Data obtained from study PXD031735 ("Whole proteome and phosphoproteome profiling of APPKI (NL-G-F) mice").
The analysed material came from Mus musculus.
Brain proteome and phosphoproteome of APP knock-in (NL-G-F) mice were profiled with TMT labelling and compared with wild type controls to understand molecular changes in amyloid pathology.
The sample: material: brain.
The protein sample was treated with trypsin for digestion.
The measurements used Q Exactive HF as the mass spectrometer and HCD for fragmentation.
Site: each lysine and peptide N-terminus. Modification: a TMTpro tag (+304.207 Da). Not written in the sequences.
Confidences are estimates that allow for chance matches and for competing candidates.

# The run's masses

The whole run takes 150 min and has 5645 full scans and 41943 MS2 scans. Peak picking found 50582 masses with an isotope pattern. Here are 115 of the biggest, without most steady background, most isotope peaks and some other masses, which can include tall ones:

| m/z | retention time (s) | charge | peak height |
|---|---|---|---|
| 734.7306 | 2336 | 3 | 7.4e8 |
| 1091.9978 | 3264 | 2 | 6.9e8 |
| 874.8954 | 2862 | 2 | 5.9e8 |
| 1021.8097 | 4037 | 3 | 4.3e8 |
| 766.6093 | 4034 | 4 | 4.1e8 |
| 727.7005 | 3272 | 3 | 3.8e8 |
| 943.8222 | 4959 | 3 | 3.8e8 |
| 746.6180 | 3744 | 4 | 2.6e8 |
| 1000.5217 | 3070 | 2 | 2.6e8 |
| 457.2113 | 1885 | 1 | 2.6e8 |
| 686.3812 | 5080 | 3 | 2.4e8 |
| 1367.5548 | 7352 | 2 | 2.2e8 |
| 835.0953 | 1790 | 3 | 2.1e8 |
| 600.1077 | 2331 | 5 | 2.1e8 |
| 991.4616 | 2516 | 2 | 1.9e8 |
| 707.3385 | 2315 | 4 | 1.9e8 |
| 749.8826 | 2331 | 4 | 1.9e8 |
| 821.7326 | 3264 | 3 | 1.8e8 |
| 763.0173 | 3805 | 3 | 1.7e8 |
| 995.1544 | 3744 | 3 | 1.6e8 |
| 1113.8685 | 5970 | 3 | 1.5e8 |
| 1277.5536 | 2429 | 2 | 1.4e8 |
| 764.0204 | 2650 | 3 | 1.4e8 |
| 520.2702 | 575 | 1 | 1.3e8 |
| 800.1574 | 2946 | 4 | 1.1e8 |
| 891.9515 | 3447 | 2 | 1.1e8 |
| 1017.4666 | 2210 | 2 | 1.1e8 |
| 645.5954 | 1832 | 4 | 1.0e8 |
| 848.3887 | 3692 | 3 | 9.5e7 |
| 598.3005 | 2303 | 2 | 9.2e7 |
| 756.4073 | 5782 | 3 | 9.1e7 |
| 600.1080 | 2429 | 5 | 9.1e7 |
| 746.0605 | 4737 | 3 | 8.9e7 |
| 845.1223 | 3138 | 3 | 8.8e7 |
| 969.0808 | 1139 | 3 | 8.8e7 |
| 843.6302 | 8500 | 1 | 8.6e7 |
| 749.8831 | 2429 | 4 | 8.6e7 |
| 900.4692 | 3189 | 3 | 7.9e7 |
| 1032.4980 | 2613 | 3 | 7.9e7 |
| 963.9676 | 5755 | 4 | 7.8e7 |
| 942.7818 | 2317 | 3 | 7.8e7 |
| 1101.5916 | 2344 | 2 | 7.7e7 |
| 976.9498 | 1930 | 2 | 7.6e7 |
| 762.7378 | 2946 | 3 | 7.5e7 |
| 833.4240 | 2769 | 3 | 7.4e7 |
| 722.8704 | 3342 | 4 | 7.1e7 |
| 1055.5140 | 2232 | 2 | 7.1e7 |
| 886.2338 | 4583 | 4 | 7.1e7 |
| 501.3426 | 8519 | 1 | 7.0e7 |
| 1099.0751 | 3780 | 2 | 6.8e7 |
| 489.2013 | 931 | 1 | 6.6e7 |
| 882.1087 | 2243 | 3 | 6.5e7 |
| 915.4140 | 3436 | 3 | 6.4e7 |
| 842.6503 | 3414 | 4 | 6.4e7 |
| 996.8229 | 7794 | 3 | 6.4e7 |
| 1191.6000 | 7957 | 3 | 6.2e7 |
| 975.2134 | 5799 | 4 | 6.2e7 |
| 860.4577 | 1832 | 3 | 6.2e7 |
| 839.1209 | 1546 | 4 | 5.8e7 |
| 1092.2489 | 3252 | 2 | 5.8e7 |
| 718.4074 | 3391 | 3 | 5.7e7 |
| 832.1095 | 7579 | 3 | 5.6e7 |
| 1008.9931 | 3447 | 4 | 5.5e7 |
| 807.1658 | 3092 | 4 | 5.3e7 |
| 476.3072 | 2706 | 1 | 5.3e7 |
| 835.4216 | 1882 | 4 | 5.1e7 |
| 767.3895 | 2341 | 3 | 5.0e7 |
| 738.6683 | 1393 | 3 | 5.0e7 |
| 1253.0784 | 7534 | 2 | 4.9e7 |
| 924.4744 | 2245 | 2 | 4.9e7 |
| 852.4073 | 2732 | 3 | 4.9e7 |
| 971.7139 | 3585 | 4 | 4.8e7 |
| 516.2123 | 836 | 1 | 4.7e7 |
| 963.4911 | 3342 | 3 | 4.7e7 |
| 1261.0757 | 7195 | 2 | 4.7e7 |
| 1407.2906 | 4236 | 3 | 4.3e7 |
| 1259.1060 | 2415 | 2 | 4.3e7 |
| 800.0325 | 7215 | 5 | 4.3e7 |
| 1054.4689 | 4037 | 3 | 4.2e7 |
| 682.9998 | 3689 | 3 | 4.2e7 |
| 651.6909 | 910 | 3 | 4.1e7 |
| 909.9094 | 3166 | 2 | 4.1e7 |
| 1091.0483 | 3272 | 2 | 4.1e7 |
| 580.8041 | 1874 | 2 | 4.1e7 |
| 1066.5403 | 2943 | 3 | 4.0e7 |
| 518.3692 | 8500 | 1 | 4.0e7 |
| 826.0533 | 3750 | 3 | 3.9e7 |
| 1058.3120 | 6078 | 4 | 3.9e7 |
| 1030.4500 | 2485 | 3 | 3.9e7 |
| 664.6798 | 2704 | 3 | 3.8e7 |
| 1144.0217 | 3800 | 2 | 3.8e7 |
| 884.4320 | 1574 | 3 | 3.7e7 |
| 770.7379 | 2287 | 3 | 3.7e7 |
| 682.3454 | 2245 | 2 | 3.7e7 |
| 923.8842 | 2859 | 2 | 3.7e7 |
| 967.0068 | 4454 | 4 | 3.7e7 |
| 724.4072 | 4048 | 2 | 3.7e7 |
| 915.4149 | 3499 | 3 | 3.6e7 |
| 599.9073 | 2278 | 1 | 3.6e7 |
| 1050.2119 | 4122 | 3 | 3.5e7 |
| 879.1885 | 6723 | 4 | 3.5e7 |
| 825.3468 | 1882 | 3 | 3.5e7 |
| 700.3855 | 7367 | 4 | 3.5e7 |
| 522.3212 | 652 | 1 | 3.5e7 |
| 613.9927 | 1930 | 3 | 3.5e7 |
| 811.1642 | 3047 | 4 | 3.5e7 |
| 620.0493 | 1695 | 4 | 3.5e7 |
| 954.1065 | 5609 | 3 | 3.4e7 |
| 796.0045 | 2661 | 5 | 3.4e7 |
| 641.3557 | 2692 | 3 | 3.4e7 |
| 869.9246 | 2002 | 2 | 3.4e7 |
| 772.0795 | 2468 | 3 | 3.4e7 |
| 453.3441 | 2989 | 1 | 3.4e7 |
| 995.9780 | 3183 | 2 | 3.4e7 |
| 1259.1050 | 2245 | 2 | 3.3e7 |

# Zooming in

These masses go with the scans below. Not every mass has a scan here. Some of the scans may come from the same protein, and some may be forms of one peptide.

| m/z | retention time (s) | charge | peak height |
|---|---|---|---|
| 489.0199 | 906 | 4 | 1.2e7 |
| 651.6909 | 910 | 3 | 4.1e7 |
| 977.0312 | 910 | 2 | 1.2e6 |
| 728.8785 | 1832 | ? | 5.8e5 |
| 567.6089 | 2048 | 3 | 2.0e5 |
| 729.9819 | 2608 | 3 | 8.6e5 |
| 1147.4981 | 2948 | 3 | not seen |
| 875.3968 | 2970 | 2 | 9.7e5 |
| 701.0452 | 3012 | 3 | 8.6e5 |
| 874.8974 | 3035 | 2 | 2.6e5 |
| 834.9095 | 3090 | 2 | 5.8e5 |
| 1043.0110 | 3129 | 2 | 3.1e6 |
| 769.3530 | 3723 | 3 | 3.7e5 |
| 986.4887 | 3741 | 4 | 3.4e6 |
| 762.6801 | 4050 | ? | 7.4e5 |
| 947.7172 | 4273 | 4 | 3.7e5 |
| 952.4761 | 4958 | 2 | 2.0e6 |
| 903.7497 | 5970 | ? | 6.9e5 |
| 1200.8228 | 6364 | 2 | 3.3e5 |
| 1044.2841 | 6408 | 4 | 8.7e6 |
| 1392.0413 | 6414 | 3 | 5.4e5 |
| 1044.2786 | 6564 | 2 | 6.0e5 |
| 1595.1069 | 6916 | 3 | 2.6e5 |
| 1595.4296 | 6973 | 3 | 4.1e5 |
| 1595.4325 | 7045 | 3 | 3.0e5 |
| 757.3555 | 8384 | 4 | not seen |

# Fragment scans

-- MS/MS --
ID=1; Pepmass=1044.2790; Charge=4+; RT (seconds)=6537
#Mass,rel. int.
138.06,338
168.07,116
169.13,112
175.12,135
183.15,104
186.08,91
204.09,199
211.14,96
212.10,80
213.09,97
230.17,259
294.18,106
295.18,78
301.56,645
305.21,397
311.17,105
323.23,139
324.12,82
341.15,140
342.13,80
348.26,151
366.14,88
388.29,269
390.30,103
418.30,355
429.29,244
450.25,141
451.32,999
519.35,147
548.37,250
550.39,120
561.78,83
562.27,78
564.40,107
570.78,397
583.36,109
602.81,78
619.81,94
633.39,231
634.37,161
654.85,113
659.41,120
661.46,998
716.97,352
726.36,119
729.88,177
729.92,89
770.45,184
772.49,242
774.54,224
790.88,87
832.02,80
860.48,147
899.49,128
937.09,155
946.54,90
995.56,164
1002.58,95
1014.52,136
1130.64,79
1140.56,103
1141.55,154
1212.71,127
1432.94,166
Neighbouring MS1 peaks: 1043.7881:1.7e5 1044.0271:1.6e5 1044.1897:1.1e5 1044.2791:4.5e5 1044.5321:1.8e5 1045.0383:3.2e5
Peak annotations: 451.32 is y1 +K, 564.40 is y2 +L, 661.46 is y3 +P, 774.54 is y4 +L, 1432.94 is y7 +PEK, 716.97 is y7^2, 832.02 is y9^2 +TE, 937.09 is y11^2 +PL, 418.30 is b1 +I, 519.35 is b2 +T, 633.39 is b3 +N, 770.45 is b4 +H, 899.49 is b5 +E, 450.25 is b5^2, 1014.52 is b6 +D, 772.49 is y8-H2O^2, 1140.56 is b8-H3PO4, 570.78 is b8-H3PO4^2, 390.30 is a1, 183.15 is internal PL-CO, 211.14 is internal PL, 212.10 is internal PN, 311.17 is internal PVN, 341.15 is internal NEP, 659.41 is internal PEK, 305.21 is tag ion
Sequences that fit:
1. ITNHEDGS(+79.97)PVNEPNETT(+79.97)PLTEPEKLPLK as its M+2 isotope (confidence 0.70)
2. ITNHEDGS(+79.97)PVNEPNET(+79.97)TPLTEPEKLPLK as its M+2 isotope (confidence 0.20)
Protein: Neural cell adhesion molecule 2 (Ncam2, O35136)

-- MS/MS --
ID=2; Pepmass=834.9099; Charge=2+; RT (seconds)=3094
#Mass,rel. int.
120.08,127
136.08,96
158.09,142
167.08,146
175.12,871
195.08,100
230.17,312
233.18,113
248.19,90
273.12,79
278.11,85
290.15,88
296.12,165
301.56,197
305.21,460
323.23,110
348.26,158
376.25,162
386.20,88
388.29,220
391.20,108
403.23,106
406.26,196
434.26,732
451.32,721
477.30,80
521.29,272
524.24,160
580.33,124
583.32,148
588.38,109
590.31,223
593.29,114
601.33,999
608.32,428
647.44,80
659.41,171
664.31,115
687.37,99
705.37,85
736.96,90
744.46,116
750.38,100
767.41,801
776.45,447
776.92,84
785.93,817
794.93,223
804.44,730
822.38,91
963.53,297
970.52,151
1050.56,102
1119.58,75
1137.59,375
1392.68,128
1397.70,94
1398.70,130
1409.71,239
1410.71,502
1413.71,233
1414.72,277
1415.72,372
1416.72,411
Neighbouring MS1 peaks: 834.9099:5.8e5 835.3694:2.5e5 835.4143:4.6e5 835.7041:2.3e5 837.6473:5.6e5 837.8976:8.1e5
Peak annotations: 175.12 is y1 +R, 290.15 is y2 +D, 403.23 is y3 +L, 601.33 is y5 +PT, 434.26 is b1 +E, 521.29 is b2 +S, 608.32 is b3 +S, 705.37 is b4 +P, 804.44 is b5 +V, 158.09 is y1-NH3, 273.12 is y2-NH3, 386.20 is y3-NH3, 583.32 is y5-H2O, 767.41 is y7-H3PO4, 963.53 is y9-H3PO4, 1050.56 is y10-H3PO4, 1137.59 is y11-H3PO4, 590.31 is b3-H2O, 687.37 is b4-H2O, 970.52 is b7-H3PO4, 406.26 is a1, 580.33 is a3, 776.45 is a5, 785.93 is precursor-H3PO4^2, 305.21 is tag ion
Sequences that fit:
1. ESSPVPS(+79.97)PTLDR (confidence 0.99)
Protein: Spectrin beta chain, non-erythrocytic 1 (Sptbn1, Q62261)

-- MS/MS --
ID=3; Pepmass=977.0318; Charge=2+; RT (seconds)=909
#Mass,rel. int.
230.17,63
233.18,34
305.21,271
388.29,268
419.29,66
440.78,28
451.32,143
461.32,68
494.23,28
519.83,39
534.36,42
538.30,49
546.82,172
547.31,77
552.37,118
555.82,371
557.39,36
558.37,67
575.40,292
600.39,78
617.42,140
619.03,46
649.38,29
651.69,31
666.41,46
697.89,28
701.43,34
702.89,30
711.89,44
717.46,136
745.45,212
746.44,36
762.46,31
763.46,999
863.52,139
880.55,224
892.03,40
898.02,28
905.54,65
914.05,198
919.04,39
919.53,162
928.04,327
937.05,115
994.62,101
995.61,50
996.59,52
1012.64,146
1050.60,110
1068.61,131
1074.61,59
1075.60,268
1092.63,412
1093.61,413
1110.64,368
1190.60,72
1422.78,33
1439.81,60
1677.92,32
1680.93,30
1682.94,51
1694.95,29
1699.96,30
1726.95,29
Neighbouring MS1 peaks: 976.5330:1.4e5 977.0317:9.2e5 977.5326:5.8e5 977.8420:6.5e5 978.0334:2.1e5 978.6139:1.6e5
Peak annotations: 451.32 is y1 +K, 552.37 is y2 +T, 666.41 is y3 +N, 763.46 is y4 +P, 461.32 is b1 +R, 617.42 is b2 +R, 1190.60 is b7, 534.36 is y2-H2O, 649.38 is y3-NH3, 745.45 is y4-H2O, 746.44 is y4-NH3, 697.89 is y10-H3PO4^2, 600.39 is b2-NH3, 880.55 is b5-H3PO4, 440.78 is b5-H3PO4^2, 1092.63 is b7-H3PO4, 546.82 is b7-H3PO4^2, 702.89 is b10-H3PO4^2, 928.04 is precursor-H3PO4^2, 305.21 is tag ion
Sequences that fit:
1. RRPPS(+79.97)PDPNTK (confidence 0.99)
Protein: Spectrin beta chain, non-erythrocytic 1 (Sptbn1, Q62261)

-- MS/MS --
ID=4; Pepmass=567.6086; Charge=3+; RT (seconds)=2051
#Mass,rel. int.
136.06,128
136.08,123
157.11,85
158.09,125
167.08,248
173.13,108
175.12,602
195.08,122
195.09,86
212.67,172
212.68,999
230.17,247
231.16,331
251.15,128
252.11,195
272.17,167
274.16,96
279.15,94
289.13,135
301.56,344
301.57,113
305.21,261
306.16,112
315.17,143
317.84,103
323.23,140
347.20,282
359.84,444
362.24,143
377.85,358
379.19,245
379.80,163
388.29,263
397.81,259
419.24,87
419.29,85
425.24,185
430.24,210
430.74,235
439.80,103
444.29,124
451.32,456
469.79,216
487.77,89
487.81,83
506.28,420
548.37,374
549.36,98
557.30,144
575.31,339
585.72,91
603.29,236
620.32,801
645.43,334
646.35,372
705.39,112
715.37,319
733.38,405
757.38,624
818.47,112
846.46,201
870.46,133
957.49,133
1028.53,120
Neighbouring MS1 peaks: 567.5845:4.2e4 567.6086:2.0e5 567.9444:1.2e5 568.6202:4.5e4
Peak annotations: 175.12 is y1 +R, 306.16 is y2 +M, 419.24 is y3 +L, 506.28 is y4 +S, 620.32 is y5 +N, 757.38 is y6 +H, 379.19 is y6^2, 870.46 is y7 +L, 957.49 is y8 +S, 1028.53 is y9 +A, 362.24 is b1 +G, 157.11 is y1-H2O, 158.09 is y1-NH3, 289.13 is y2-NH3, 603.29 is y5-NH3, 575.31 is b4-H3PO4, 646.35 is b5-H3PO4, 733.38 is b6-H3PO4, 846.46 is b7-H3PO4, 315.17 is internal NSL, 305.21 is tag ion
Sequences that fit:
1. GGSS(+79.97)ASLHNSLMR (confidence 0.70)
2. GGS(+79.97)SASLHNSLMR (confidence 0.30)
Protein: Sodium/potassium/calcium exchanger 2 (Slc24a2, Q8BUN9)

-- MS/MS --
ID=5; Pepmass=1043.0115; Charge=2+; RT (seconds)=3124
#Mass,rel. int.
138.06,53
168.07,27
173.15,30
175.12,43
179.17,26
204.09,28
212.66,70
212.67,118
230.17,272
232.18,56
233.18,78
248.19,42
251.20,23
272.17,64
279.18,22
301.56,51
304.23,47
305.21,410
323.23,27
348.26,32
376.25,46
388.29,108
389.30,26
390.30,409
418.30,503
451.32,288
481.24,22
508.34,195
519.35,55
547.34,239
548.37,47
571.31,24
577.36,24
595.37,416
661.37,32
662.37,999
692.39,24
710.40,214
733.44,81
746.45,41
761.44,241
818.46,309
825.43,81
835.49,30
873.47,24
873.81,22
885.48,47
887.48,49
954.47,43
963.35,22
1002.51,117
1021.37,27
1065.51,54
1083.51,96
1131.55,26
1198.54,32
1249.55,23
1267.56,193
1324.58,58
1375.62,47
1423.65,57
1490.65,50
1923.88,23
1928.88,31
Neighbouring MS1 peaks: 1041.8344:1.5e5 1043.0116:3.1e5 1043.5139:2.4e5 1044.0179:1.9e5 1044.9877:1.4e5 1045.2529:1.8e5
Peak annotations: 451.32 is y1 +K, 508.34 is y2 +G, 595.37 is y3 +S, 710.40 is y4 +D, 825.43 is y5 +D, 954.47 is y6 +E, 1083.51 is y7 +E, 1198.54 is y8 +D, 1267.56 is y9 +S(-18.01), 1324.58 is y10 +G, 1423.65 is y11 +V, 418.30 is b1 +I, 547.34 is b2 +E, 662.37 is b3 +D, 761.44 is b4 +V, 818.46 is b5 +G, 887.48 is b6 +S(-18.01), 1002.51 is b7 +D, 1131.55 is b8 +E, 1375.62 is b10 +ED, 1490.65 is b11 +D, 577.36 is y3-H2O, 692.39 is y4-H2O, 1065.51 is y7-H2O, 1249.55 is y9-H2O, 390.30 is a1, 519.35 is a2, 733.44 is a4, 305.21 is tag ion
Sequences that fit:
1. IEDVGS(-18.01)DEEDDSGK (confidence 0.90)
Protein: Heat shock protein HSP 90-beta (Hsp90ab1, P11499)

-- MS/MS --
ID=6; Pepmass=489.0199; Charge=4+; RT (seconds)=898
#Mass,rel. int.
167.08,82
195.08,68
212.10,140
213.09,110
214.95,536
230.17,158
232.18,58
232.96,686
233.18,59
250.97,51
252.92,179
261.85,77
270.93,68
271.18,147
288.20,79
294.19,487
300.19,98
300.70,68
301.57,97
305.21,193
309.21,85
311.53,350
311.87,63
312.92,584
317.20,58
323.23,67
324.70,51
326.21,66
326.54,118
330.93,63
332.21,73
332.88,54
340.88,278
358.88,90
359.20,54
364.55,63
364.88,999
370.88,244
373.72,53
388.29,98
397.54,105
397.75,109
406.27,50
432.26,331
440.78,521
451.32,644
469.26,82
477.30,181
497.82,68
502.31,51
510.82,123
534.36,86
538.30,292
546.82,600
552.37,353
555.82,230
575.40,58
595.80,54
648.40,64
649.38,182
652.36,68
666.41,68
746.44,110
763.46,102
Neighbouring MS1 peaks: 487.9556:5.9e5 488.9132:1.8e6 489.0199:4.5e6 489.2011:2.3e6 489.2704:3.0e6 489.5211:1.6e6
Same neutral mass as scan 3, in a different charge state and at about the same time. Shared peaks include scan 3's y1, y2, y3 and y4.
Peak annotations: 451.32 is y1 +K, 552.37 is y2 +T, 666.41 is y3 +N, 763.46 is y4 +P, 309.21 is b2^2 +RR, 406.27 is b4^2 +PP, 271.18 is b4^3, 595.80 is b7^2 +S(+79.97)PD, 397.54 is b7^3, 534.36 is y2-H2O, 648.40 is y3-H2O, 649.38 is y3-NH3, 324.70 is y3-H2O^2, 746.44 is y4-NH3, 373.72 is y4-NH3^2, 300.70 is b2-NH3^2, 397.75 is b4-NH3^2, 440.78 is b5-H3PO4^2, 546.82 is b7-H3PO4^2, 652.36 is b9-H3PO4^2, 305.21 is tag ion
Sequences that fit:
1. RRPPS(+79.97)PDPNTK (confidence 0.99)
Protein: Spectrin beta chain, non-erythrocytic 1 (Sptbn1, Q62261)

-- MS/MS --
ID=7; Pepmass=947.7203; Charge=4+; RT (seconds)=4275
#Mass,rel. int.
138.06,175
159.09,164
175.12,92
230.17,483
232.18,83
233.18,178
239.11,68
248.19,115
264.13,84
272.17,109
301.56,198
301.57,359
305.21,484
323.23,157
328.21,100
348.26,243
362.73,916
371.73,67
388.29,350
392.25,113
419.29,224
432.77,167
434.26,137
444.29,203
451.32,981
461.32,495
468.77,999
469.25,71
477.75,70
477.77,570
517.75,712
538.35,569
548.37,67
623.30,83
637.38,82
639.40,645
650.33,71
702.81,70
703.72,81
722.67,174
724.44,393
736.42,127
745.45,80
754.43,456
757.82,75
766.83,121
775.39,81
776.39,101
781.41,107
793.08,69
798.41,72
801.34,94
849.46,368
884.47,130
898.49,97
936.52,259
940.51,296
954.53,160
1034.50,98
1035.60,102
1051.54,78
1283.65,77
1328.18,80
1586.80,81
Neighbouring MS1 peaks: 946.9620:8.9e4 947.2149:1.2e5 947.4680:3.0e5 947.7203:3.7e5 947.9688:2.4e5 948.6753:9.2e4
Peak annotations: 451.32 is y1 +K, 538.35 is y2 +S, 639.40 is y3 +T, 754.43 is y4 +D, 940.51 is y5 +W, 1283.65 is y8 +SQQ, 461.32 is b1 +R, 328.21 is b3^2 +PP, 1034.50 is b6 +S(+79.97)PD, 517.75 is b6^2, 623.30 is b8^2 +PN, 736.42 is y4-H2O, 1051.54 is y6-NH3, 724.44 is b4-H3PO4, 362.73 is b4-H3PO4^2, 936.52 is b6-H3PO4, 468.77 is b6-H3PO4^2, 745.45 is internal PNTK, 159.09 is Imm-W, 305.21 is tag ion
Sequences that fit:
1. RPPS(+79.97)PDPNTKVS(+79.97)EEAESQQWDTSK as its M+2 isotope (confidence 0.50)
2. RPPS(+79.97)PDPNT(+79.97)KVSEEAESQQWDTSK as its M+2 isotope (confidence 0.30)
3. RPPS(+79.97)PDPNTKVSEEAES(+79.97)QQWDTSK as its M+2 isotope (confidence 0.05)
Protein: Spectrin beta chain, non-erythrocytic 1 (Sptbn1, Q62261)

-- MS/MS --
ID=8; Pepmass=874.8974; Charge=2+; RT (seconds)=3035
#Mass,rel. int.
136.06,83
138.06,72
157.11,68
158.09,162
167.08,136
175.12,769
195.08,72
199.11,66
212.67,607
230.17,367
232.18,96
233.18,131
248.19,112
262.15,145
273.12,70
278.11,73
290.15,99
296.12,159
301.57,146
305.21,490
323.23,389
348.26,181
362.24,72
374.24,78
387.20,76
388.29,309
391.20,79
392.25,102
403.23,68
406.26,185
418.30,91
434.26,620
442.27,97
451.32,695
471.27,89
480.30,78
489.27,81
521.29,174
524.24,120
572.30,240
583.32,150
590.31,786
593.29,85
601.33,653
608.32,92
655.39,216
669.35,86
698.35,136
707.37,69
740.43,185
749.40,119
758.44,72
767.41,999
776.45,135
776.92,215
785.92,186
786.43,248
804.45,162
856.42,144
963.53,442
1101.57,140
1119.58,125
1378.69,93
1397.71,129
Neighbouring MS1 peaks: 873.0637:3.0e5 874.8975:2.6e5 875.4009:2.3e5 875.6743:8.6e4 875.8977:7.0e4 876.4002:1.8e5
Against scan 2, the neutral mass is about 79.97 Da heavier. The peaks in common include scan 2's b1, b2, y1, y2, y3 and y5.
Peak annotations: 175.12 is y1 +R, 290.15 is y2 +D, 403.23 is y3 +L, 601.33 is y5 +PT, 434.26 is b1 +E, 521.29 is b2 +S, 157.11 is y1-H2O, 158.09 is y1-NH3, 273.12 is y2-NH3, 583.32 is y5-H2O, 767.41 is y7-H3PO4, 963.53 is y9-H3PO4, 590.31 is b3-H3PO4, 786.43 is b5-H3PO4, 406.26 is a1, 199.11 is internal PT, 305.21 is tag ion
Sequences that fit:
1. ESS(+79.97)PVPS(+79.97)PTLDR (confidence 0.98)
Protein: Spectrin beta chain, non-erythrocytic 1 (Sptbn1, Q62261)

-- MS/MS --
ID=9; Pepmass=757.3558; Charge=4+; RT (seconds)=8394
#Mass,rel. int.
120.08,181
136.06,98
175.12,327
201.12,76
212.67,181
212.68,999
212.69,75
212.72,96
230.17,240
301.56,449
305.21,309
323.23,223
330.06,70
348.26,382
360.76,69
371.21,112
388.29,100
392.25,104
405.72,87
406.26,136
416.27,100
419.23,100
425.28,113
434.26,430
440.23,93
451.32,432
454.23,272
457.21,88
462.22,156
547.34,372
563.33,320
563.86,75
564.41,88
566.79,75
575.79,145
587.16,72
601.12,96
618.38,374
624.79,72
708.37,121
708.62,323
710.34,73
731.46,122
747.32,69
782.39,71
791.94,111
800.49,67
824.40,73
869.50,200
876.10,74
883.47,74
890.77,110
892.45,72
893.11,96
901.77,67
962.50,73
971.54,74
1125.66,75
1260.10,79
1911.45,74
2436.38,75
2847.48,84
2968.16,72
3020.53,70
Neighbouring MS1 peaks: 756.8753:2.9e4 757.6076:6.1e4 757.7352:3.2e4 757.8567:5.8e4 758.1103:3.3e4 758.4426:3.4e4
Peak annotations: no ion series assigned
Sequences that fit: no confident match

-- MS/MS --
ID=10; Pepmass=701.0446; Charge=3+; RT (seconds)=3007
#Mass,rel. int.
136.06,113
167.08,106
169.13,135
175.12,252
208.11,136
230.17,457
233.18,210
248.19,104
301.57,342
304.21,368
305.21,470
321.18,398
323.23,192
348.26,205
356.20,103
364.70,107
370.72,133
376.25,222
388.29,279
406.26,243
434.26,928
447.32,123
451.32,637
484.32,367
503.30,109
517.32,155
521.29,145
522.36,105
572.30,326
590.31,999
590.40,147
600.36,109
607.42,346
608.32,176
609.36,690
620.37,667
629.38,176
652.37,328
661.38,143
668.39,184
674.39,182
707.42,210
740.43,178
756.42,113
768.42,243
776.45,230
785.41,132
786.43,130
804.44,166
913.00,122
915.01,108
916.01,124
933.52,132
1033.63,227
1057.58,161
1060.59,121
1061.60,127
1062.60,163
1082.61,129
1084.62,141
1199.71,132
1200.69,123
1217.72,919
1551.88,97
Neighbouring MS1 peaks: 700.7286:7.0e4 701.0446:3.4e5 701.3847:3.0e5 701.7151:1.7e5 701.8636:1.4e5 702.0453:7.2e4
Against scan 2, the neutral mass is about 432.31 Da heavier. Shared peaks include scan 2's b1 and b2. Shifted by that mass: that scan's y1 to 607.42 (y2 here), y5 to 1033.63 (y6 here).
Peak annotations: 451.32 is y1 +K, 607.42 is y2 +R, 304.21 is y2^2, 1033.63 is y6, 517.32 is y6^2, 1217.72 is y8 +PS, 609.36 is y8^2, 707.42 is y10^2 +PV, 434.26 is b1 +E, 521.29 is b2 +S, 590.40 is y2-NH3, 1199.71 is y8-H2O, 1200.69 is y8-NH3, 600.36 is y8-H2O^2, 590.31 is b3-H3PO4, 786.43 is b5-H3PO4, 406.26 is a1, 668.39 is precursor-H3PO4^3, 305.21 is tag ion
Sequences that fit:
1. ESS(+79.97)PVPSPTLDRK (confidence 0.95)
Protein: Spectrin beta chain, non-erythrocytic 1 (Sptbn1, Q62261)

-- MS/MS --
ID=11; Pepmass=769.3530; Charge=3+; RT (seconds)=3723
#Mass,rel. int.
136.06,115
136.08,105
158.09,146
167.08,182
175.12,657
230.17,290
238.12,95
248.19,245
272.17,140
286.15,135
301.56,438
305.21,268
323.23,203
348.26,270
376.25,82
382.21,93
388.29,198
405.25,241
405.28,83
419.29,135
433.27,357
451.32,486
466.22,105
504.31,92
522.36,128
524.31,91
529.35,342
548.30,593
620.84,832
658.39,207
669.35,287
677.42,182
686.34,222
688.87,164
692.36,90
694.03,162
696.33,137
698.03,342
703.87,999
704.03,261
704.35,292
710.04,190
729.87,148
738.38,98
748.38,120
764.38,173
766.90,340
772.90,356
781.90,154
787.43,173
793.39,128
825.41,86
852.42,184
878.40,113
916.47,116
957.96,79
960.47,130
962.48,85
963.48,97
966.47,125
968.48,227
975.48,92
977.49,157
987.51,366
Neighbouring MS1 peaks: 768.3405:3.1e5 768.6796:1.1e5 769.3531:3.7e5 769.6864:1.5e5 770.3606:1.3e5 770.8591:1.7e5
Peak annotations: 175.12 is y1 +R, 529.35 is y4 +LLQ, 658.39 is y5 +E, 787.43 is y6 +E, 916.47 is y7 +E, 987.51 is y8 +A, 620.84 is y10^2 +PR, 433.27 is b1 +Q, 548.30 is b2 +D, 158.09 is y1-NH3, 286.15 is y2-NH3, 703.87 is y12-H3PO4^2, 704.35 is b4-H3PO4, 405.28 is a1, 305.21 is tag ion
Sequences that fit:
1. QDSS(+79.97)PS(+79.97)PRAEEELLQR (confidence 0.75)
2. QDS(+79.97)SPS(+79.97)PRAEEELLQR (confidence 0.25)
Protein: Adenomatous polyposis coli protein 2 (Apc2, Q9Z1K7)

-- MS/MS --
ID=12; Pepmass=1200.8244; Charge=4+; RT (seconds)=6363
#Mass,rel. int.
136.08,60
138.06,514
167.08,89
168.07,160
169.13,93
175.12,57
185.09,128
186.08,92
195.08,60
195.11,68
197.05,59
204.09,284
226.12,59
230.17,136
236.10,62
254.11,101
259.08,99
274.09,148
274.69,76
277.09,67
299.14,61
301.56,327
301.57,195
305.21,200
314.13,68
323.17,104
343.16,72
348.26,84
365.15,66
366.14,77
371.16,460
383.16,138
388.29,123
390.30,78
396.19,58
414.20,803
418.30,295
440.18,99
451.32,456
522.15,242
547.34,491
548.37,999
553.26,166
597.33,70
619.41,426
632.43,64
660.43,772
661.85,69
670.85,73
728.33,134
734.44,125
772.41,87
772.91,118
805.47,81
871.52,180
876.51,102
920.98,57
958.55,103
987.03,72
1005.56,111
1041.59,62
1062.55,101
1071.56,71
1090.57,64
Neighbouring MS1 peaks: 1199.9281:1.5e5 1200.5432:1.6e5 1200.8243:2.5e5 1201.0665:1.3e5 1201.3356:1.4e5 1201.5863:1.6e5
Peak annotations: 451.32 is y1 +K, 548.37 is y2 +P, 274.69 is y2^2, 619.41 is y3 +A, 734.44 is y4 +D, 805.47 is y5 +A, 876.51 is y6 +A, 1005.56 is y7 +E, 1090.57 is y18^2, 418.30 is b1 +I, 547.34 is b2 +E, 660.43 is b3 +L, 871.52 is b5 +PN, 958.55 is b6 +S, 1041.59 is b7-H2O, 390.30 is a1, 632.43 is a3, 167.08 is internal PS-H2O, 185.09 is internal PS, 259.08 is internal EM(+15.99)-H2O, 277.09 is internal EM(+15.99), 299.14 is internal PNS, 314.13 is internal SEP, 343.16 is internal VQN(+0.98), 305.21 is tag ion
Sequences that fit:
1. IELPNSTS(+79.97)TEVEM(+15.99)TPSSEASEPVQN(+0.98)GNLSHNIEAADAPK as its M+1 isotope (confidence 0.55)
2. IELPNSTS(+79.97)TEVEM(+15.99)TPSSEASEPVQNGNLSHN(+0.98)IEAADAPK as its M+1 isotope (confidence 0.10)
3. IELPNSTS(+79.97)TEVEM(+15.99)TPSSEASEPVQNGN(+0.98)LSHNIEAADAPK as its M+1 isotope (confidence 0.10)
Protein: Sodium/potassium/calcium exchanger 2 (Slc24a2, Q8BUN9), if the peptide is right

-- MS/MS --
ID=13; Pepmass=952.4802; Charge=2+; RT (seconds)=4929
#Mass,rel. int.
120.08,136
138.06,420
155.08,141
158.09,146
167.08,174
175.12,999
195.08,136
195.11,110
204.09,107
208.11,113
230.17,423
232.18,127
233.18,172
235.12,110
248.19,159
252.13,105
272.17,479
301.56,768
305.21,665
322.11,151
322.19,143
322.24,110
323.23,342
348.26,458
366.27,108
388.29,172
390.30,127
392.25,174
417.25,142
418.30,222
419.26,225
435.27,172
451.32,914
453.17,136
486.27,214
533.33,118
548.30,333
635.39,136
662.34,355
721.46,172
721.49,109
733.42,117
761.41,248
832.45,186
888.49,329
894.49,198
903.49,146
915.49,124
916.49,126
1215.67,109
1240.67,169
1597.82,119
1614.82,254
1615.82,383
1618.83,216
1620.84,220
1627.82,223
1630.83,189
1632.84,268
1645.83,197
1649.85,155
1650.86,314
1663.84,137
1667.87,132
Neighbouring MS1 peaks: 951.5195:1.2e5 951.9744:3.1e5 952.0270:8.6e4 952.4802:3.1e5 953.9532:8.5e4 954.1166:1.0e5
Peak annotations: 175.12 is y1 +R, 417.25 is y3 +LE, 419.26 is b1 +N, 548.30 is b2 +E, 662.34 is b3 +N, 761.41 is b4 +V, 832.45 is b5 +A, 158.09 is y1-NH3, 486.27 is y4-H3PO4, 915.49 is b6-H2O, 733.42 is a4, 305.21 is tag ion, 916.49 is b6-H2O isotope
Sequences that fit:
1. NENVATLSVSS(+79.97)LER as its M+1 isotope (confidence 0.65)
2. NENVAT(+79.97)LSVSSLER as its M+1 isotope (confidence 0.15)
3. NENVATLS(+79.97)VSSLER as its M+1 isotope (confidence 0.05)
Protein: Adhesion G protein-coupled receptor B1 (Adgrb1, Q3UHD1)

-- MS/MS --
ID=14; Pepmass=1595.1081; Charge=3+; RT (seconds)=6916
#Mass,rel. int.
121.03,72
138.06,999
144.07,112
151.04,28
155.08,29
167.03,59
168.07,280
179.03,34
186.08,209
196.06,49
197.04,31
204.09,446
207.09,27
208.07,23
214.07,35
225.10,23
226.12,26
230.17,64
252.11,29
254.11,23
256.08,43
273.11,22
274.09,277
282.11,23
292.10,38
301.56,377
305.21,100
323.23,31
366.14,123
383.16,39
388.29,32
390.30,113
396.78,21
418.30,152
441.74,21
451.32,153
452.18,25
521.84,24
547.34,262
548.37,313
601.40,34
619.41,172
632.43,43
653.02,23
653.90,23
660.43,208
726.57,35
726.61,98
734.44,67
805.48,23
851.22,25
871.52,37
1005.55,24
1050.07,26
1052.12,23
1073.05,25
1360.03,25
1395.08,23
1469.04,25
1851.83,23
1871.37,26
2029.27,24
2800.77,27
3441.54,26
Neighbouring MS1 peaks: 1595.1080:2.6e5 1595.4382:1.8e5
Peak annotations: 451.32 is y1 +K, 548.37 is y2 +P, 619.41 is y3 +A, 734.44 is y4 +D, 805.48 is y5 +A, 1005.55 is y7 +EA, 418.30 is b1 +I, 547.34 is b2 +E, 660.43 is b3 +L, 871.52 is b5 +PN, 601.40 is y3-H2O, 390.30 is a1, 632.43 is a3, 305.21 is tag ion
Sequences that fit:
1. IELPNSTSTEVEMT(+79.97)PSSEASEPVQNGNLSHNIEAADAPK as its M+1 isotope (confidence 0.20)
2. IELPNSTSTEVEMTPSSEASEPVQNGNLS(+79.97)HNIEAADAPK as its M+1 isotope (confidence 0.15)
3. IELPNS(+79.97)TSTEVEMTPSSEASEPVQNGNLSHNIEAADAPK as its M+1 isotope (confidence 0.10)
4. IELPNSTSTEVEMTPSSEAS(+79.97)EPVQNGNLSHNIEAADAPK as its M+1 isotope (confidence 0.05)
Protein: Sodium/potassium/calcium exchanger 2 (Slc24a2, Q8BUN9), if the peptide is right

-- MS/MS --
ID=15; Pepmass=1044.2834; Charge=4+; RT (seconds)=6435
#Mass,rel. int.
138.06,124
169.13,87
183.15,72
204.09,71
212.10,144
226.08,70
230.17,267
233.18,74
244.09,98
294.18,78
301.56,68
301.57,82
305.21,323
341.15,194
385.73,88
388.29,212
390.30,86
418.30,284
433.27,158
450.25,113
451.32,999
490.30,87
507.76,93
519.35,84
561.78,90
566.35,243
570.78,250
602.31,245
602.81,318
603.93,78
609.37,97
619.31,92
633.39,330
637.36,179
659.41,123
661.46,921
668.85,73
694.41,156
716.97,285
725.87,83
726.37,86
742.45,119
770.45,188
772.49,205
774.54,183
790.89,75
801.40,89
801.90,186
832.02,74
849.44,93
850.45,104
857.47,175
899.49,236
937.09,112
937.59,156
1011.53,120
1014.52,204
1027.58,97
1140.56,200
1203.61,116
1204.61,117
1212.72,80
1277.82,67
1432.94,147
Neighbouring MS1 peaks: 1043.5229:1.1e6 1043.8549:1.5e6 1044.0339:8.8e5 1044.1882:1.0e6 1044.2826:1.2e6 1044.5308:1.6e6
Peak annotations: 451.32 is y1 +K, 661.46 is y3 +PL, 774.54 is y4 +L, 603.93 is y5^2 +K, 1432.94 is y7 +PE, 716.97 is y7^2, 832.02 is y9^2 +TE, 937.09 is y11^2 +PL, 418.30 is b1 +I, 519.35 is b2 +T, 633.39 is b3 +N, 770.45 is b4 +H, 385.73 is b4^2, 899.49 is b5 +E, 450.25 is b5^2, 1014.52 is b6 +D, 507.76 is b6^2, 772.49 is y8-H2O^2, 1140.56 is b8-H3PO4, 570.78 is b8-H3PO4^2, 619.31 is b9-H3PO4^2, 668.85 is b10-H3PO4^2, 725.87 is b11-H3PO4^2, 390.30 is a1, 742.45 is a4, 212.10 is internal PN, 226.08 is internal NE-H2O, 244.09 is internal NE, 341.15 is internal NEP, 659.41 is internal PEK, 305.21 is tag ion, 726.37 is b11-H3PO4^2 isotope, 937.59 is y11^2 isotope
Sequences that fit:
1. ITNHEDGS(+79.97)PVNEPNETT(+79.97)PLTEPEKLPLK as its M+2 isotope (confidence 0.70)
2. ITNHEDGS(+79.97)PVNEPNET(+79.97)TPLTEPEKLPLK as its M+2 isotope (confidence 0.20)
3. ITNHEDGS(+79.97)PVN(+0.98)EPNETT(+79.97)PLTEPEKLPLK as its M+1 isotope (confidence 0.05)
4. ITNHEDGS(+79.97)PVNEPN(+0.98)ETT(+79.97)PLTEPEKLPLK as its M+1 isotope (confidence 0.05)
Protein: Neural cell adhesion molecule 2 (Ncam2, O35136)

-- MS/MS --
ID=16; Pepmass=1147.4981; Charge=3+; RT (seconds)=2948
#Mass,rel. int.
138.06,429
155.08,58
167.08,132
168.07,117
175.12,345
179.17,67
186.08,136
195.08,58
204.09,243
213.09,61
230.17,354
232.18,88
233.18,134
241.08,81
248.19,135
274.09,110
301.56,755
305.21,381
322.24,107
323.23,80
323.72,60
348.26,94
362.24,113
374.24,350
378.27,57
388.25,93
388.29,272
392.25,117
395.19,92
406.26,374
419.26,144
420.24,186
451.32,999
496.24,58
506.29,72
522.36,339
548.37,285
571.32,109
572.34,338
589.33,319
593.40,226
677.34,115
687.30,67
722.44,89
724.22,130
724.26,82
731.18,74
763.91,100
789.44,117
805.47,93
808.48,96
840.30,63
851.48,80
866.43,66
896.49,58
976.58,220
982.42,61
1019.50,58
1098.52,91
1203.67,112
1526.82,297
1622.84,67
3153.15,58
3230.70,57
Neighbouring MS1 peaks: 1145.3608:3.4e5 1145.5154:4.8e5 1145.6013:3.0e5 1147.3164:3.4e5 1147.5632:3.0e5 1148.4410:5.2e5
Peak annotations: 451.32 is y1 +K, 522.36 is y2 +A, 593.40 is y3 +A, 722.44 is y4 +E, 851.48 is y5 +E, 419.26 is b1 +N, 506.29 is b2 +S, 687.30 is b3 +T(+79.97), 589.33 is b3-H3PO4, 982.42 is b6-H3PO4, 395.19 is internal PPAE, 305.21 is tag ion
Sequences that fit:
1. NST(+79.97)PS(+79.97)EPDSGQGPPAEEEEGEEEAAK as its M+1 isotope (confidence 0.80)
2. NST(+79.97)PSEPDS(+79.97)GQGPPAEEEEGEEEAAK as its M+1 isotope (confidence 0.05)
Protein: Hepatoma-derived growth factor (Hdgf, P51859)

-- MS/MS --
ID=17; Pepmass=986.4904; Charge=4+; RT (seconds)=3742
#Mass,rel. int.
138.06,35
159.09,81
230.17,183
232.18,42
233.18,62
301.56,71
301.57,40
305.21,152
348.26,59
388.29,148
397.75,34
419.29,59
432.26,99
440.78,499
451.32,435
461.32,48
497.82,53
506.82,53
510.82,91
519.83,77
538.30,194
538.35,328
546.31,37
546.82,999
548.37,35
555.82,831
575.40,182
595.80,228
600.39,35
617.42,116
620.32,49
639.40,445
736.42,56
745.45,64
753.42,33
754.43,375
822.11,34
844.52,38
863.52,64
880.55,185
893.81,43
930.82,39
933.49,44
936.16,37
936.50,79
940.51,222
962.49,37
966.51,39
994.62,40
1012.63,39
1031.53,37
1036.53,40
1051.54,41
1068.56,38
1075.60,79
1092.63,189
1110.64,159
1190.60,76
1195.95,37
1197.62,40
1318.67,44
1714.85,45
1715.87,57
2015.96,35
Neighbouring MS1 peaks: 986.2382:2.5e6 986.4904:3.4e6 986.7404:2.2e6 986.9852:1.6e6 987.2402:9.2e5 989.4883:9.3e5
Peak annotations: 451.32 is y1 +K, 538.35 is y2 +S, 639.40 is y3 +T, 754.43 is y4 +D, 940.51 is y5 +W, 1068.56 is y6 +Q, 461.32 is b1 +R, 617.42 is b2 +R, 1190.60 is b7, 595.80 is b7^2, 736.42 is y4-H2O, 1051.54 is y6-NH3, 600.39 is b2-NH3, 397.75 is b4-NH3^2, 880.55 is b5-H3PO4, 440.78 is b5-H3PO4^2, 1092.63 is b7-H3PO4, 546.82 is b7-H3PO4^2, 745.45 is internal PNTK, 844.52 is internal PNTKV, 159.09 is Imm-W, 305.21 is tag ion
Sequences that fit:
1. RRPPS(+79.97)PDPNTKVS(+79.97)EEAESQQWDTSK as its M+1 isotope (confidence 0.35)
2. RRPPS(+79.97)PDPNT(+79.97)KVSEEAESQQWDTSK as its M+1 isotope (confidence 0.30)
3. RRPPS(+79.97)PDPNTKVSEEAES(+79.97)QQWDTSK as its M+1 isotope (confidence 0.20)
Protein: Spectrin beta chain, non-erythrocytic 1 (Sptbn1, Q62261)

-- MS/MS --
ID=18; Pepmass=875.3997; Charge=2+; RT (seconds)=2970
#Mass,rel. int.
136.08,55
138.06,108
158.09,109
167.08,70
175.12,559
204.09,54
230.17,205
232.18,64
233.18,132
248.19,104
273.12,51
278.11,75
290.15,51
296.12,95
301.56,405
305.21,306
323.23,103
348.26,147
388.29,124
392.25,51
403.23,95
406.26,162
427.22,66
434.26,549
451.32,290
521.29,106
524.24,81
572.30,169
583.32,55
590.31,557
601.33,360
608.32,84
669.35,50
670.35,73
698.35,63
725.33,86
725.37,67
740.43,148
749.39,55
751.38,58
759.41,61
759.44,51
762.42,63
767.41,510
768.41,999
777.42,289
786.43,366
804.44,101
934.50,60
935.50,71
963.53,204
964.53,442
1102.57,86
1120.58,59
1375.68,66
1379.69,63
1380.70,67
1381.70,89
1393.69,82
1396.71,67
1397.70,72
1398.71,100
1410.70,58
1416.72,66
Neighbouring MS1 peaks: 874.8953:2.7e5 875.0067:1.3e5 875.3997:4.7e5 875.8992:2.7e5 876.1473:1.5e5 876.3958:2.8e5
Peak annotations: 175.12 is y1 +R, 290.15 is y2 +D, 403.23 is y3 +L, 601.33 is y5 +PT, 434.26 is b1 +E, 521.29 is b2 +S, 158.09 is y1-NH3, 273.12 is y2-NH3, 583.32 is y5-H2O, 670.35 is y6-H3PO4, 767.41 is y7-H3PO4, 963.53 is y9-H3PO4, 590.31 is b3-H3PO4, 786.43 is b5-H3PO4, 406.26 is a1, 427.22 is internal PTLD, 305.21 is tag ion, 768.41 is y7-H3PO4 isotope, 964.53 is y9-H3PO4 isotope
Sequences that fit:
1. ESS(+79.97)PVPS(+79.97)PTLDR as its M+1 isotope (confidence 0.90)
Protein: Spectrin beta chain, non-erythrocytic 1 (Sptbn1, Q62261)

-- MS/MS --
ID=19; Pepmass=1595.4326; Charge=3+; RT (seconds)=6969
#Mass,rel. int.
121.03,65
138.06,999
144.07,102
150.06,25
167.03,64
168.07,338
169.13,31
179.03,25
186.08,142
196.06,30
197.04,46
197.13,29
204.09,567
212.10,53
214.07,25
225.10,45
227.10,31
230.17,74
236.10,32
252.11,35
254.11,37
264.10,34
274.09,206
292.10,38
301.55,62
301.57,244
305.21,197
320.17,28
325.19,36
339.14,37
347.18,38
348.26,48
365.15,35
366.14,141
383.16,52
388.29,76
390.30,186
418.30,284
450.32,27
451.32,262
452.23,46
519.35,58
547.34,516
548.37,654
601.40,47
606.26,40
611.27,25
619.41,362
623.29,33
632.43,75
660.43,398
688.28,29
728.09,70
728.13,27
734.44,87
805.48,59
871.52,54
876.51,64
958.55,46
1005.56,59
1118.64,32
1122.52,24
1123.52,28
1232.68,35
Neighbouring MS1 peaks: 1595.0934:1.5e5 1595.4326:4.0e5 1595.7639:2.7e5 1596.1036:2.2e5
Peak annotations: 451.32 is y1 +K, 548.37 is y2 +P, 619.41 is y3 +A, 734.44 is y4 +D, 805.48 is y5 +A, 876.51 is y6 +A, 1005.56 is y7 +E, 1118.64 is y8 +I, 1232.68 is y9 +N, 418.30 is b1 +I, 547.34 is b2 +E, 660.43 is b3 +L, 871.52 is b5 +PN, 958.55 is b6 +S, 601.40 is y3-H2O, 390.30 is a1, 519.35 is a2, 632.43 is a3, 169.13 is internal PV-CO, 197.13 is internal PV, 212.10 is internal PN, 225.10 is internal SH, 227.10 is internal EP, 252.11 is internal HN, 325.19 is internal LPN, 339.14 is internal SHN, 452.23 is internal NLSH, 305.21 is tag ion
Sequences that fit:
1. IELPNST(+79.97)STEVEMTPSSEASEPVQN(+0.98)GNLSHNIEAADAPK as its M+1 isotope (confidence 0.40)
2. IELPNSTSTEVEMT(+79.97)PSSEASEPVQNGNLSHNIEAADAPK as its M+2 isotope (confidence 0.10)
3. IELPNSTSTEVEMTPSSEASEPVQNGNLS(+79.97)HNIEAADAPK as its M+2 isotope (confidence 0.10)
4. IELPNST(+79.97)STEVEMTPSSEASEPVQNGN(+0.98)LSHNIEAADAPK as its M+1 isotope (confidence 0.10)
Protein: Sodium/potassium/calcium exchanger 2 (Slc24a2, Q8BUN9), if the peptide is right

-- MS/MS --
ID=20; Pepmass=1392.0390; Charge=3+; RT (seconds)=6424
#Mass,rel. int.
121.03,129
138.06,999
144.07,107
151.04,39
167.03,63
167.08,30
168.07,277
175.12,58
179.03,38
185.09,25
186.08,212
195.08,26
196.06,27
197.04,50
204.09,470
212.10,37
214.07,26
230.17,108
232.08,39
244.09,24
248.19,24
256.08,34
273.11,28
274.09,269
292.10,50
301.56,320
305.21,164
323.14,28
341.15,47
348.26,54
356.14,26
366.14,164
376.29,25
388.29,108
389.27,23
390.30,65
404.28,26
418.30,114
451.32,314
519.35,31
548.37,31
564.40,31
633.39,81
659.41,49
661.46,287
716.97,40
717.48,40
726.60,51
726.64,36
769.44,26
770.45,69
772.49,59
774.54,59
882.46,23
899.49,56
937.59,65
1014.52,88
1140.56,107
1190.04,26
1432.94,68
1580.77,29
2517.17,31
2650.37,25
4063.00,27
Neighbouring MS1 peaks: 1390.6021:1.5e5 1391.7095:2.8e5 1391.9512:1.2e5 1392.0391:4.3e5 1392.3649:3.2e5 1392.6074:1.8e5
Peak annotations: 451.32 is y1 +K, 564.40 is y2 +L, 661.46 is y3 +P, 774.54 is y4 +L, 1432.94 is y7 +PEK, 716.97 is y7^2, 418.30 is b1 +I, 519.35 is b2 +T, 633.39 is b3 +N, 770.45 is b4 +H, 899.49 is b5 +E, 1014.52 is b6 +D, 772.49 is y8-H2O^2, 882.46 is b5-NH3, 1140.56 is b8-H3PO4, 390.30 is a1, 323.14 is internal NEP-H2O, 341.15 is internal NEP, 356.14 is internal EPE, 659.41 is internal PEK, 305.21 is tag ion, 717.48 is y7^2 isotope
Sequences that fit:
1. ITNHEDGS(+79.97)PVNEPNETT(+79.97)PLTEPEKLPLK as its M+2 isotope (confidence 0.35)
2. ITNHEDGS(+79.97)PVN(+0.98)EPNET(+79.97)TPLTEPEKLPLK as its M+1 isotope (confidence 0.20)
3. ITNHEDGS(+79.97)PVNEPNET(+79.97)TPLTEPEKLPLK as its M+2 isotope (confidence 0.10)
4. ITNHEDGS(+79.97)PVNEPNETTPLT(+79.97)EPEKLPLK as its M+2 isotope (confidence 0.10)
Protein: Neural cell adhesion molecule 2 (Ncam2, O35136), if the peptide is right

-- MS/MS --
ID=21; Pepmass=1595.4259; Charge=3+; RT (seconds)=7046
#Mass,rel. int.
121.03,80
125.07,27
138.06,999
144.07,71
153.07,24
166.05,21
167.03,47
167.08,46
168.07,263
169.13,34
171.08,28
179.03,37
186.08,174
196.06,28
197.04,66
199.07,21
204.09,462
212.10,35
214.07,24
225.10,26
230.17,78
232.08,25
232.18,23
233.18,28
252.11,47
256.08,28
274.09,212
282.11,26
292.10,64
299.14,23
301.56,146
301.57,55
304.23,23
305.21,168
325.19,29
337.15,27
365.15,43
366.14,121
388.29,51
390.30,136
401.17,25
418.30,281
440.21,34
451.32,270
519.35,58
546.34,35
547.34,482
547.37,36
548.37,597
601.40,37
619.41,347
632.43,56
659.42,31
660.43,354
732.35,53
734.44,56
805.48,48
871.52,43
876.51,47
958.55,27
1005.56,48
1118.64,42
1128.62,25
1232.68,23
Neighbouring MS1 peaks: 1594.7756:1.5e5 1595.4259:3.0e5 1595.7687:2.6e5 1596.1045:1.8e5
Peak annotations: 451.32 is y1 +K, 548.37 is y2 +P, 619.41 is y3 +A, 734.44 is y4 +D, 805.48 is y5 +A, 876.51 is y6 +A, 1005.56 is y7 +E, 1118.64 is y8 +I, 1232.68 is y9 +N, 418.30 is b1 +I, 547.34 is b2 +E, 660.43 is b3 +L, 871.52 is b5 +PN, 958.55 is b6 +S, 601.40 is y3-H2O, 1128.62 is b8-H3PO4, 390.30 is a1, 519.35 is a2, 632.43 is a3, 212.10 is internal PN, 225.10 is internal SH, 252.11 is internal HN, 299.14 is internal PNS, 325.19 is internal LPN, 401.17 is internal PSSE, 440.21 is internal PVQN(+0.98), 305.21 is tag ion
Sequences that fit:
1. IELPNST(+79.97)STEVEMTPSSEASEPVQN(+0.98)GNLSHNIEAADAPK as its M+1 isotope (confidence 0.40)
2. IELPNSTSTEVEMT(+79.97)PSSEASEPVQNGNLSHNIEAADAPK as its M+2 isotope (confidence 0.10)
3. IELPNST(+79.97)STEVEMTPSSEASEPVQNGN(+0.98)LSHNIEAADAPK as its M+1 isotope (confidence 0.10)
4. IELPNSTSTEVEMTPSSEASEPVQNGNLS(+79.97)HNIEAADAPK as its M+2 isotope (confidence 0.10)
Protein: Sodium/potassium/calcium exchanger 2 (Slc24a2, Q8BUN9), if the peptide is right

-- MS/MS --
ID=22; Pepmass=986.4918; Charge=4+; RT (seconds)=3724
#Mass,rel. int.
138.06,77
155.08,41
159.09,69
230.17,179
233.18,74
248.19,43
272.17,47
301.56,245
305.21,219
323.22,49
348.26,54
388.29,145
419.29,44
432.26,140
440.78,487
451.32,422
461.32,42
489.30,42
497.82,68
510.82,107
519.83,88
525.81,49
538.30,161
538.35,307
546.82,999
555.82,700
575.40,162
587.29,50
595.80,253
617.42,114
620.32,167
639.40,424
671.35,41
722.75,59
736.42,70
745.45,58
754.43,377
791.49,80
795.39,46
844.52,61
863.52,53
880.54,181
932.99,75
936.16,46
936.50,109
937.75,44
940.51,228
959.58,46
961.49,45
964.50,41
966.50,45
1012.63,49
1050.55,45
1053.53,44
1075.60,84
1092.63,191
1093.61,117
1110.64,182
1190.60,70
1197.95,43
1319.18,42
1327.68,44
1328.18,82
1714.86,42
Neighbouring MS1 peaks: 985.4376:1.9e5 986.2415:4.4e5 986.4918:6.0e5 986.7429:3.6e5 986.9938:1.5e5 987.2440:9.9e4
Peak annotations: 451.32 is y1 +K, 538.35 is y2 +S, 639.40 is y3 +T, 754.43 is y4 +D, 940.51 is y5 +W, 461.32 is b1 +R, 617.42 is b2 +R, 1190.60 is b7, 595.80 is b7^2, 736.42 is y4-H2O, 1050.55 is y6-H2O, 1327.68 is y18-H3PO4^2, 880.54 is b5-H3PO4, 961.49 is b5-NH3, 440.78 is b5-H3PO4^2, 489.30 is b6-H3PO4^2, 1092.63 is b7-H3PO4, 546.82 is b7-H3PO4^2, 587.29 is b7-NH3^2, 745.45 is internal PNTK, 844.52 is internal PNTKV, 159.09 is Imm-W, 305.21 is tag ion, 1328.18 is y18-H3PO4^2 isotope
Sequences that fit:
1. RRPPS(+79.97)PDPNTKVS(+79.97)EEAESQQWDTSK as its M+1 isotope (confidence 0.35)
2. RRPPS(+79.97)PDPNT(+79.97)KVSEEAESQQWDTSK as its M+1 isotope (confidence 0.35)
3. RRPPS(+79.97)PDPNTKVSEEAES(+79.97)QQWDTSK as its M+1 isotope (confidence 0.20)
Protein: Spectrin beta chain, non-erythrocytic 1 (Sptbn1, Q62261)

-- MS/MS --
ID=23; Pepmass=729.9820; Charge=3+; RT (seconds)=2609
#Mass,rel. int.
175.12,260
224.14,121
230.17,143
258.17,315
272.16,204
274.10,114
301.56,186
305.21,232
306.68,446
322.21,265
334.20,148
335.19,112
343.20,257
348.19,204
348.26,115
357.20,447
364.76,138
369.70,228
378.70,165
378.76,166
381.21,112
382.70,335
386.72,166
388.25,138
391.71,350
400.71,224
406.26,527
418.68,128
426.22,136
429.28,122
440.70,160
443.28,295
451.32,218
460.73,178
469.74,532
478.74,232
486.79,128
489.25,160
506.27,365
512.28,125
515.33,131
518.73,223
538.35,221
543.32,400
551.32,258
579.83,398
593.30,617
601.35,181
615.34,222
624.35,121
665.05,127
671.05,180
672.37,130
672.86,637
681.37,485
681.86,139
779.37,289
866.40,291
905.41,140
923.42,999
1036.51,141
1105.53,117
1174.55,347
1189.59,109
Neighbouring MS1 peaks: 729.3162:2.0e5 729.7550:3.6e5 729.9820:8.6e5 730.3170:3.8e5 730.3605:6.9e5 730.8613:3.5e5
Peak annotations: 175.12 is y1 +R, 506.27 is y4 +PFS, 593.30 is y5 +S, 779.37 is y7 +GE, 866.40 is y8 +S, 923.42 is y9 +G, 1036.51 is y10 +I, 406.26 is b1 +T, 543.32 is b2 +H, 272.16 is b2^2, 489.25 is y4-NH3, 905.41 is y9-H2O, 1105.53 is y11-H3PO4, 306.68 is b3-H3PO4^2, 357.20 is b4-H3PO4^2, 400.71 is b5-H3PO4^2, 440.70 is b5-H2O^2, 515.33 is a2, 274.10 is internal SGE, 305.21 is tag ion
Sequences that fit:
1. THS(+79.97)TSSS(+79.97)IGSGESPFSR (confidence 0.65)
2. THS(+79.97)TS(+79.97)SSIGSGESPFSR (confidence 0.10)
3. THS(+79.97)TSS(+79.97)SIGSGESPFSR (confidence 0.10)
4. THST(+79.97)SSS(+79.97)IGSGESPFSR (confidence 0.05)
Protein: Protein NDRG3 (Ndrg3, Q9QYF9)

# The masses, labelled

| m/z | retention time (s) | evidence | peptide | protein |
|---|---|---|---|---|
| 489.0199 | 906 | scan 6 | RRPPS(+79.97)PDPNTK | Sptbn1 |
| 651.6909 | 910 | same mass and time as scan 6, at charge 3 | RRPPS(+79.97)PDPNTK | Sptbn1 |
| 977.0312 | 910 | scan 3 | RRPPS(+79.97)PDPNTK | Sptbn1 |
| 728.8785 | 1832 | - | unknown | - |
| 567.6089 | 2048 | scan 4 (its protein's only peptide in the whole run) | GGSS(+79.97)ASLHNSLMR (site uncertain) | Slc24a2 (rests on one peptide) |
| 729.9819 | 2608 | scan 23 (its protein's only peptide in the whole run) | THS(+79.97)TSSS(+79.97)IGSGESPFSR (site uncertain) | Ndrg3 (rests on one peptide) |
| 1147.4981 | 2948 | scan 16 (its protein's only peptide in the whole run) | NST(+79.97)PS(+79.97)EPDSGQGPPAEEEEGEEEAAK as its M+1 isotope (site uncertain) | Hdgf (rests on one peptide) |
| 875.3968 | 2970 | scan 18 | ESS(+79.97)PVPS(+79.97)PTLDR as its M+1 isotope | Sptbn1 |
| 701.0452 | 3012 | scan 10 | ESS(+79.97)PVPSPTLDRK | Sptbn1 |
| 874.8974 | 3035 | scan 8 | ESS(+79.97)PVPS(+79.97)PTLDR | Sptbn1 |
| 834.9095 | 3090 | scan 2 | ESSPVPS(+79.97)PTLDR | Sptbn1 |
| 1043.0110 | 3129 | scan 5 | IEDVGS(-18.01)DEEDDSGK | Hsp90ab1 |
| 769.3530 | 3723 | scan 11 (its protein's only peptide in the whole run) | QDSS(+79.97)PS(+79.97)PRAEEELLQR (site uncertain) | Apc2 (rests on one peptide) |
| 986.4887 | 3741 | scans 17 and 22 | RRPPS(+79.97)PDPNTKVS(+79.97)EEAESQQWDTSK as its M+1 isotope (site uncertain) | Sptbn1 |
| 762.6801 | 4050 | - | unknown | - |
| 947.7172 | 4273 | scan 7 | RPPS(+79.97)PDPNTKVS(+79.97)EEAESQQWDTSK as its M+2 isotope (site uncertain) | Sptbn1 |
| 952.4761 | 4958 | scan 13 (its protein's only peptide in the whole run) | NENVATLSVSS(+79.97)LER as its M+1 isotope (site uncertain) | Adgrb1 (rests on one peptide) |
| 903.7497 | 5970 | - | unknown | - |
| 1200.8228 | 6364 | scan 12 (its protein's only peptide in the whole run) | IELPNSTS(+79.97)TEVEM(+15.99)TPSSEASEPVQN(+0.98)GNLSHNIEAADAPK as its M+1 isotope (uncertain) | Slc24a2, if the peptide is right (rests on one peptide) |
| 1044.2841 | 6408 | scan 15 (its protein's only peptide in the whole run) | ITNHEDGS(+79.97)PVNEPNETT(+79.97)PLTEPEKLPLK as its M+2 isotope (modification uncertain) | Ncam2 (rests on one peptide) |
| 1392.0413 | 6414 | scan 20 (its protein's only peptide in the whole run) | ITNHEDGS(+79.97)PVNEPNETT(+79.97)PLTEPEKLPLK as its M+2 isotope (only a guess) | Ncam2, if the peptide is right (rests on one peptide) |
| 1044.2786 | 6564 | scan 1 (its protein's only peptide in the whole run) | ITNHEDGS(+79.97)PVNEPNETT(+79.97)PLTEPEKLPLK as its M+2 isotope (site uncertain) | Ncam2 (rests on one peptide) |
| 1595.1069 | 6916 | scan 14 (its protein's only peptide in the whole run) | IELPNSTSTEVEMT(+79.97)PSSEASEPVQNGNLSHNIEAADAPK as its M+1 isotope (only a guess) | Slc24a2, if the peptide is right (rests on one peptide) |
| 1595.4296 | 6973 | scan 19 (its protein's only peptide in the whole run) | IELPNST(+79.97)STEVEMTPSSEASEPVQN(+0.98)GNLSHNIEAADAPK as its M+1 isotope (only a guess) | Slc24a2, if the peptide is right (rests on one peptide) |
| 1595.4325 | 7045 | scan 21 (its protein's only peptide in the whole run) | IELPNST(+79.97)STEVEMTPSSEASEPVQN(+0.98)GNLSHNIEAADAPK as its M+1 isotope (only a guess) | Slc24a2, if the peptide is right (rests on one peptide) |
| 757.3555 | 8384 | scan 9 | unknown | - |

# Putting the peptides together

- Scans 2, 3, 6, 7, 8, 10, 17, 18 and 22: 5 peptides of Spectrin beta chain, non-erythrocytic 1 (Sptbn1, Q62261). These scans cover residues 2098-2122 and 2162-2174 of its 2363 residues.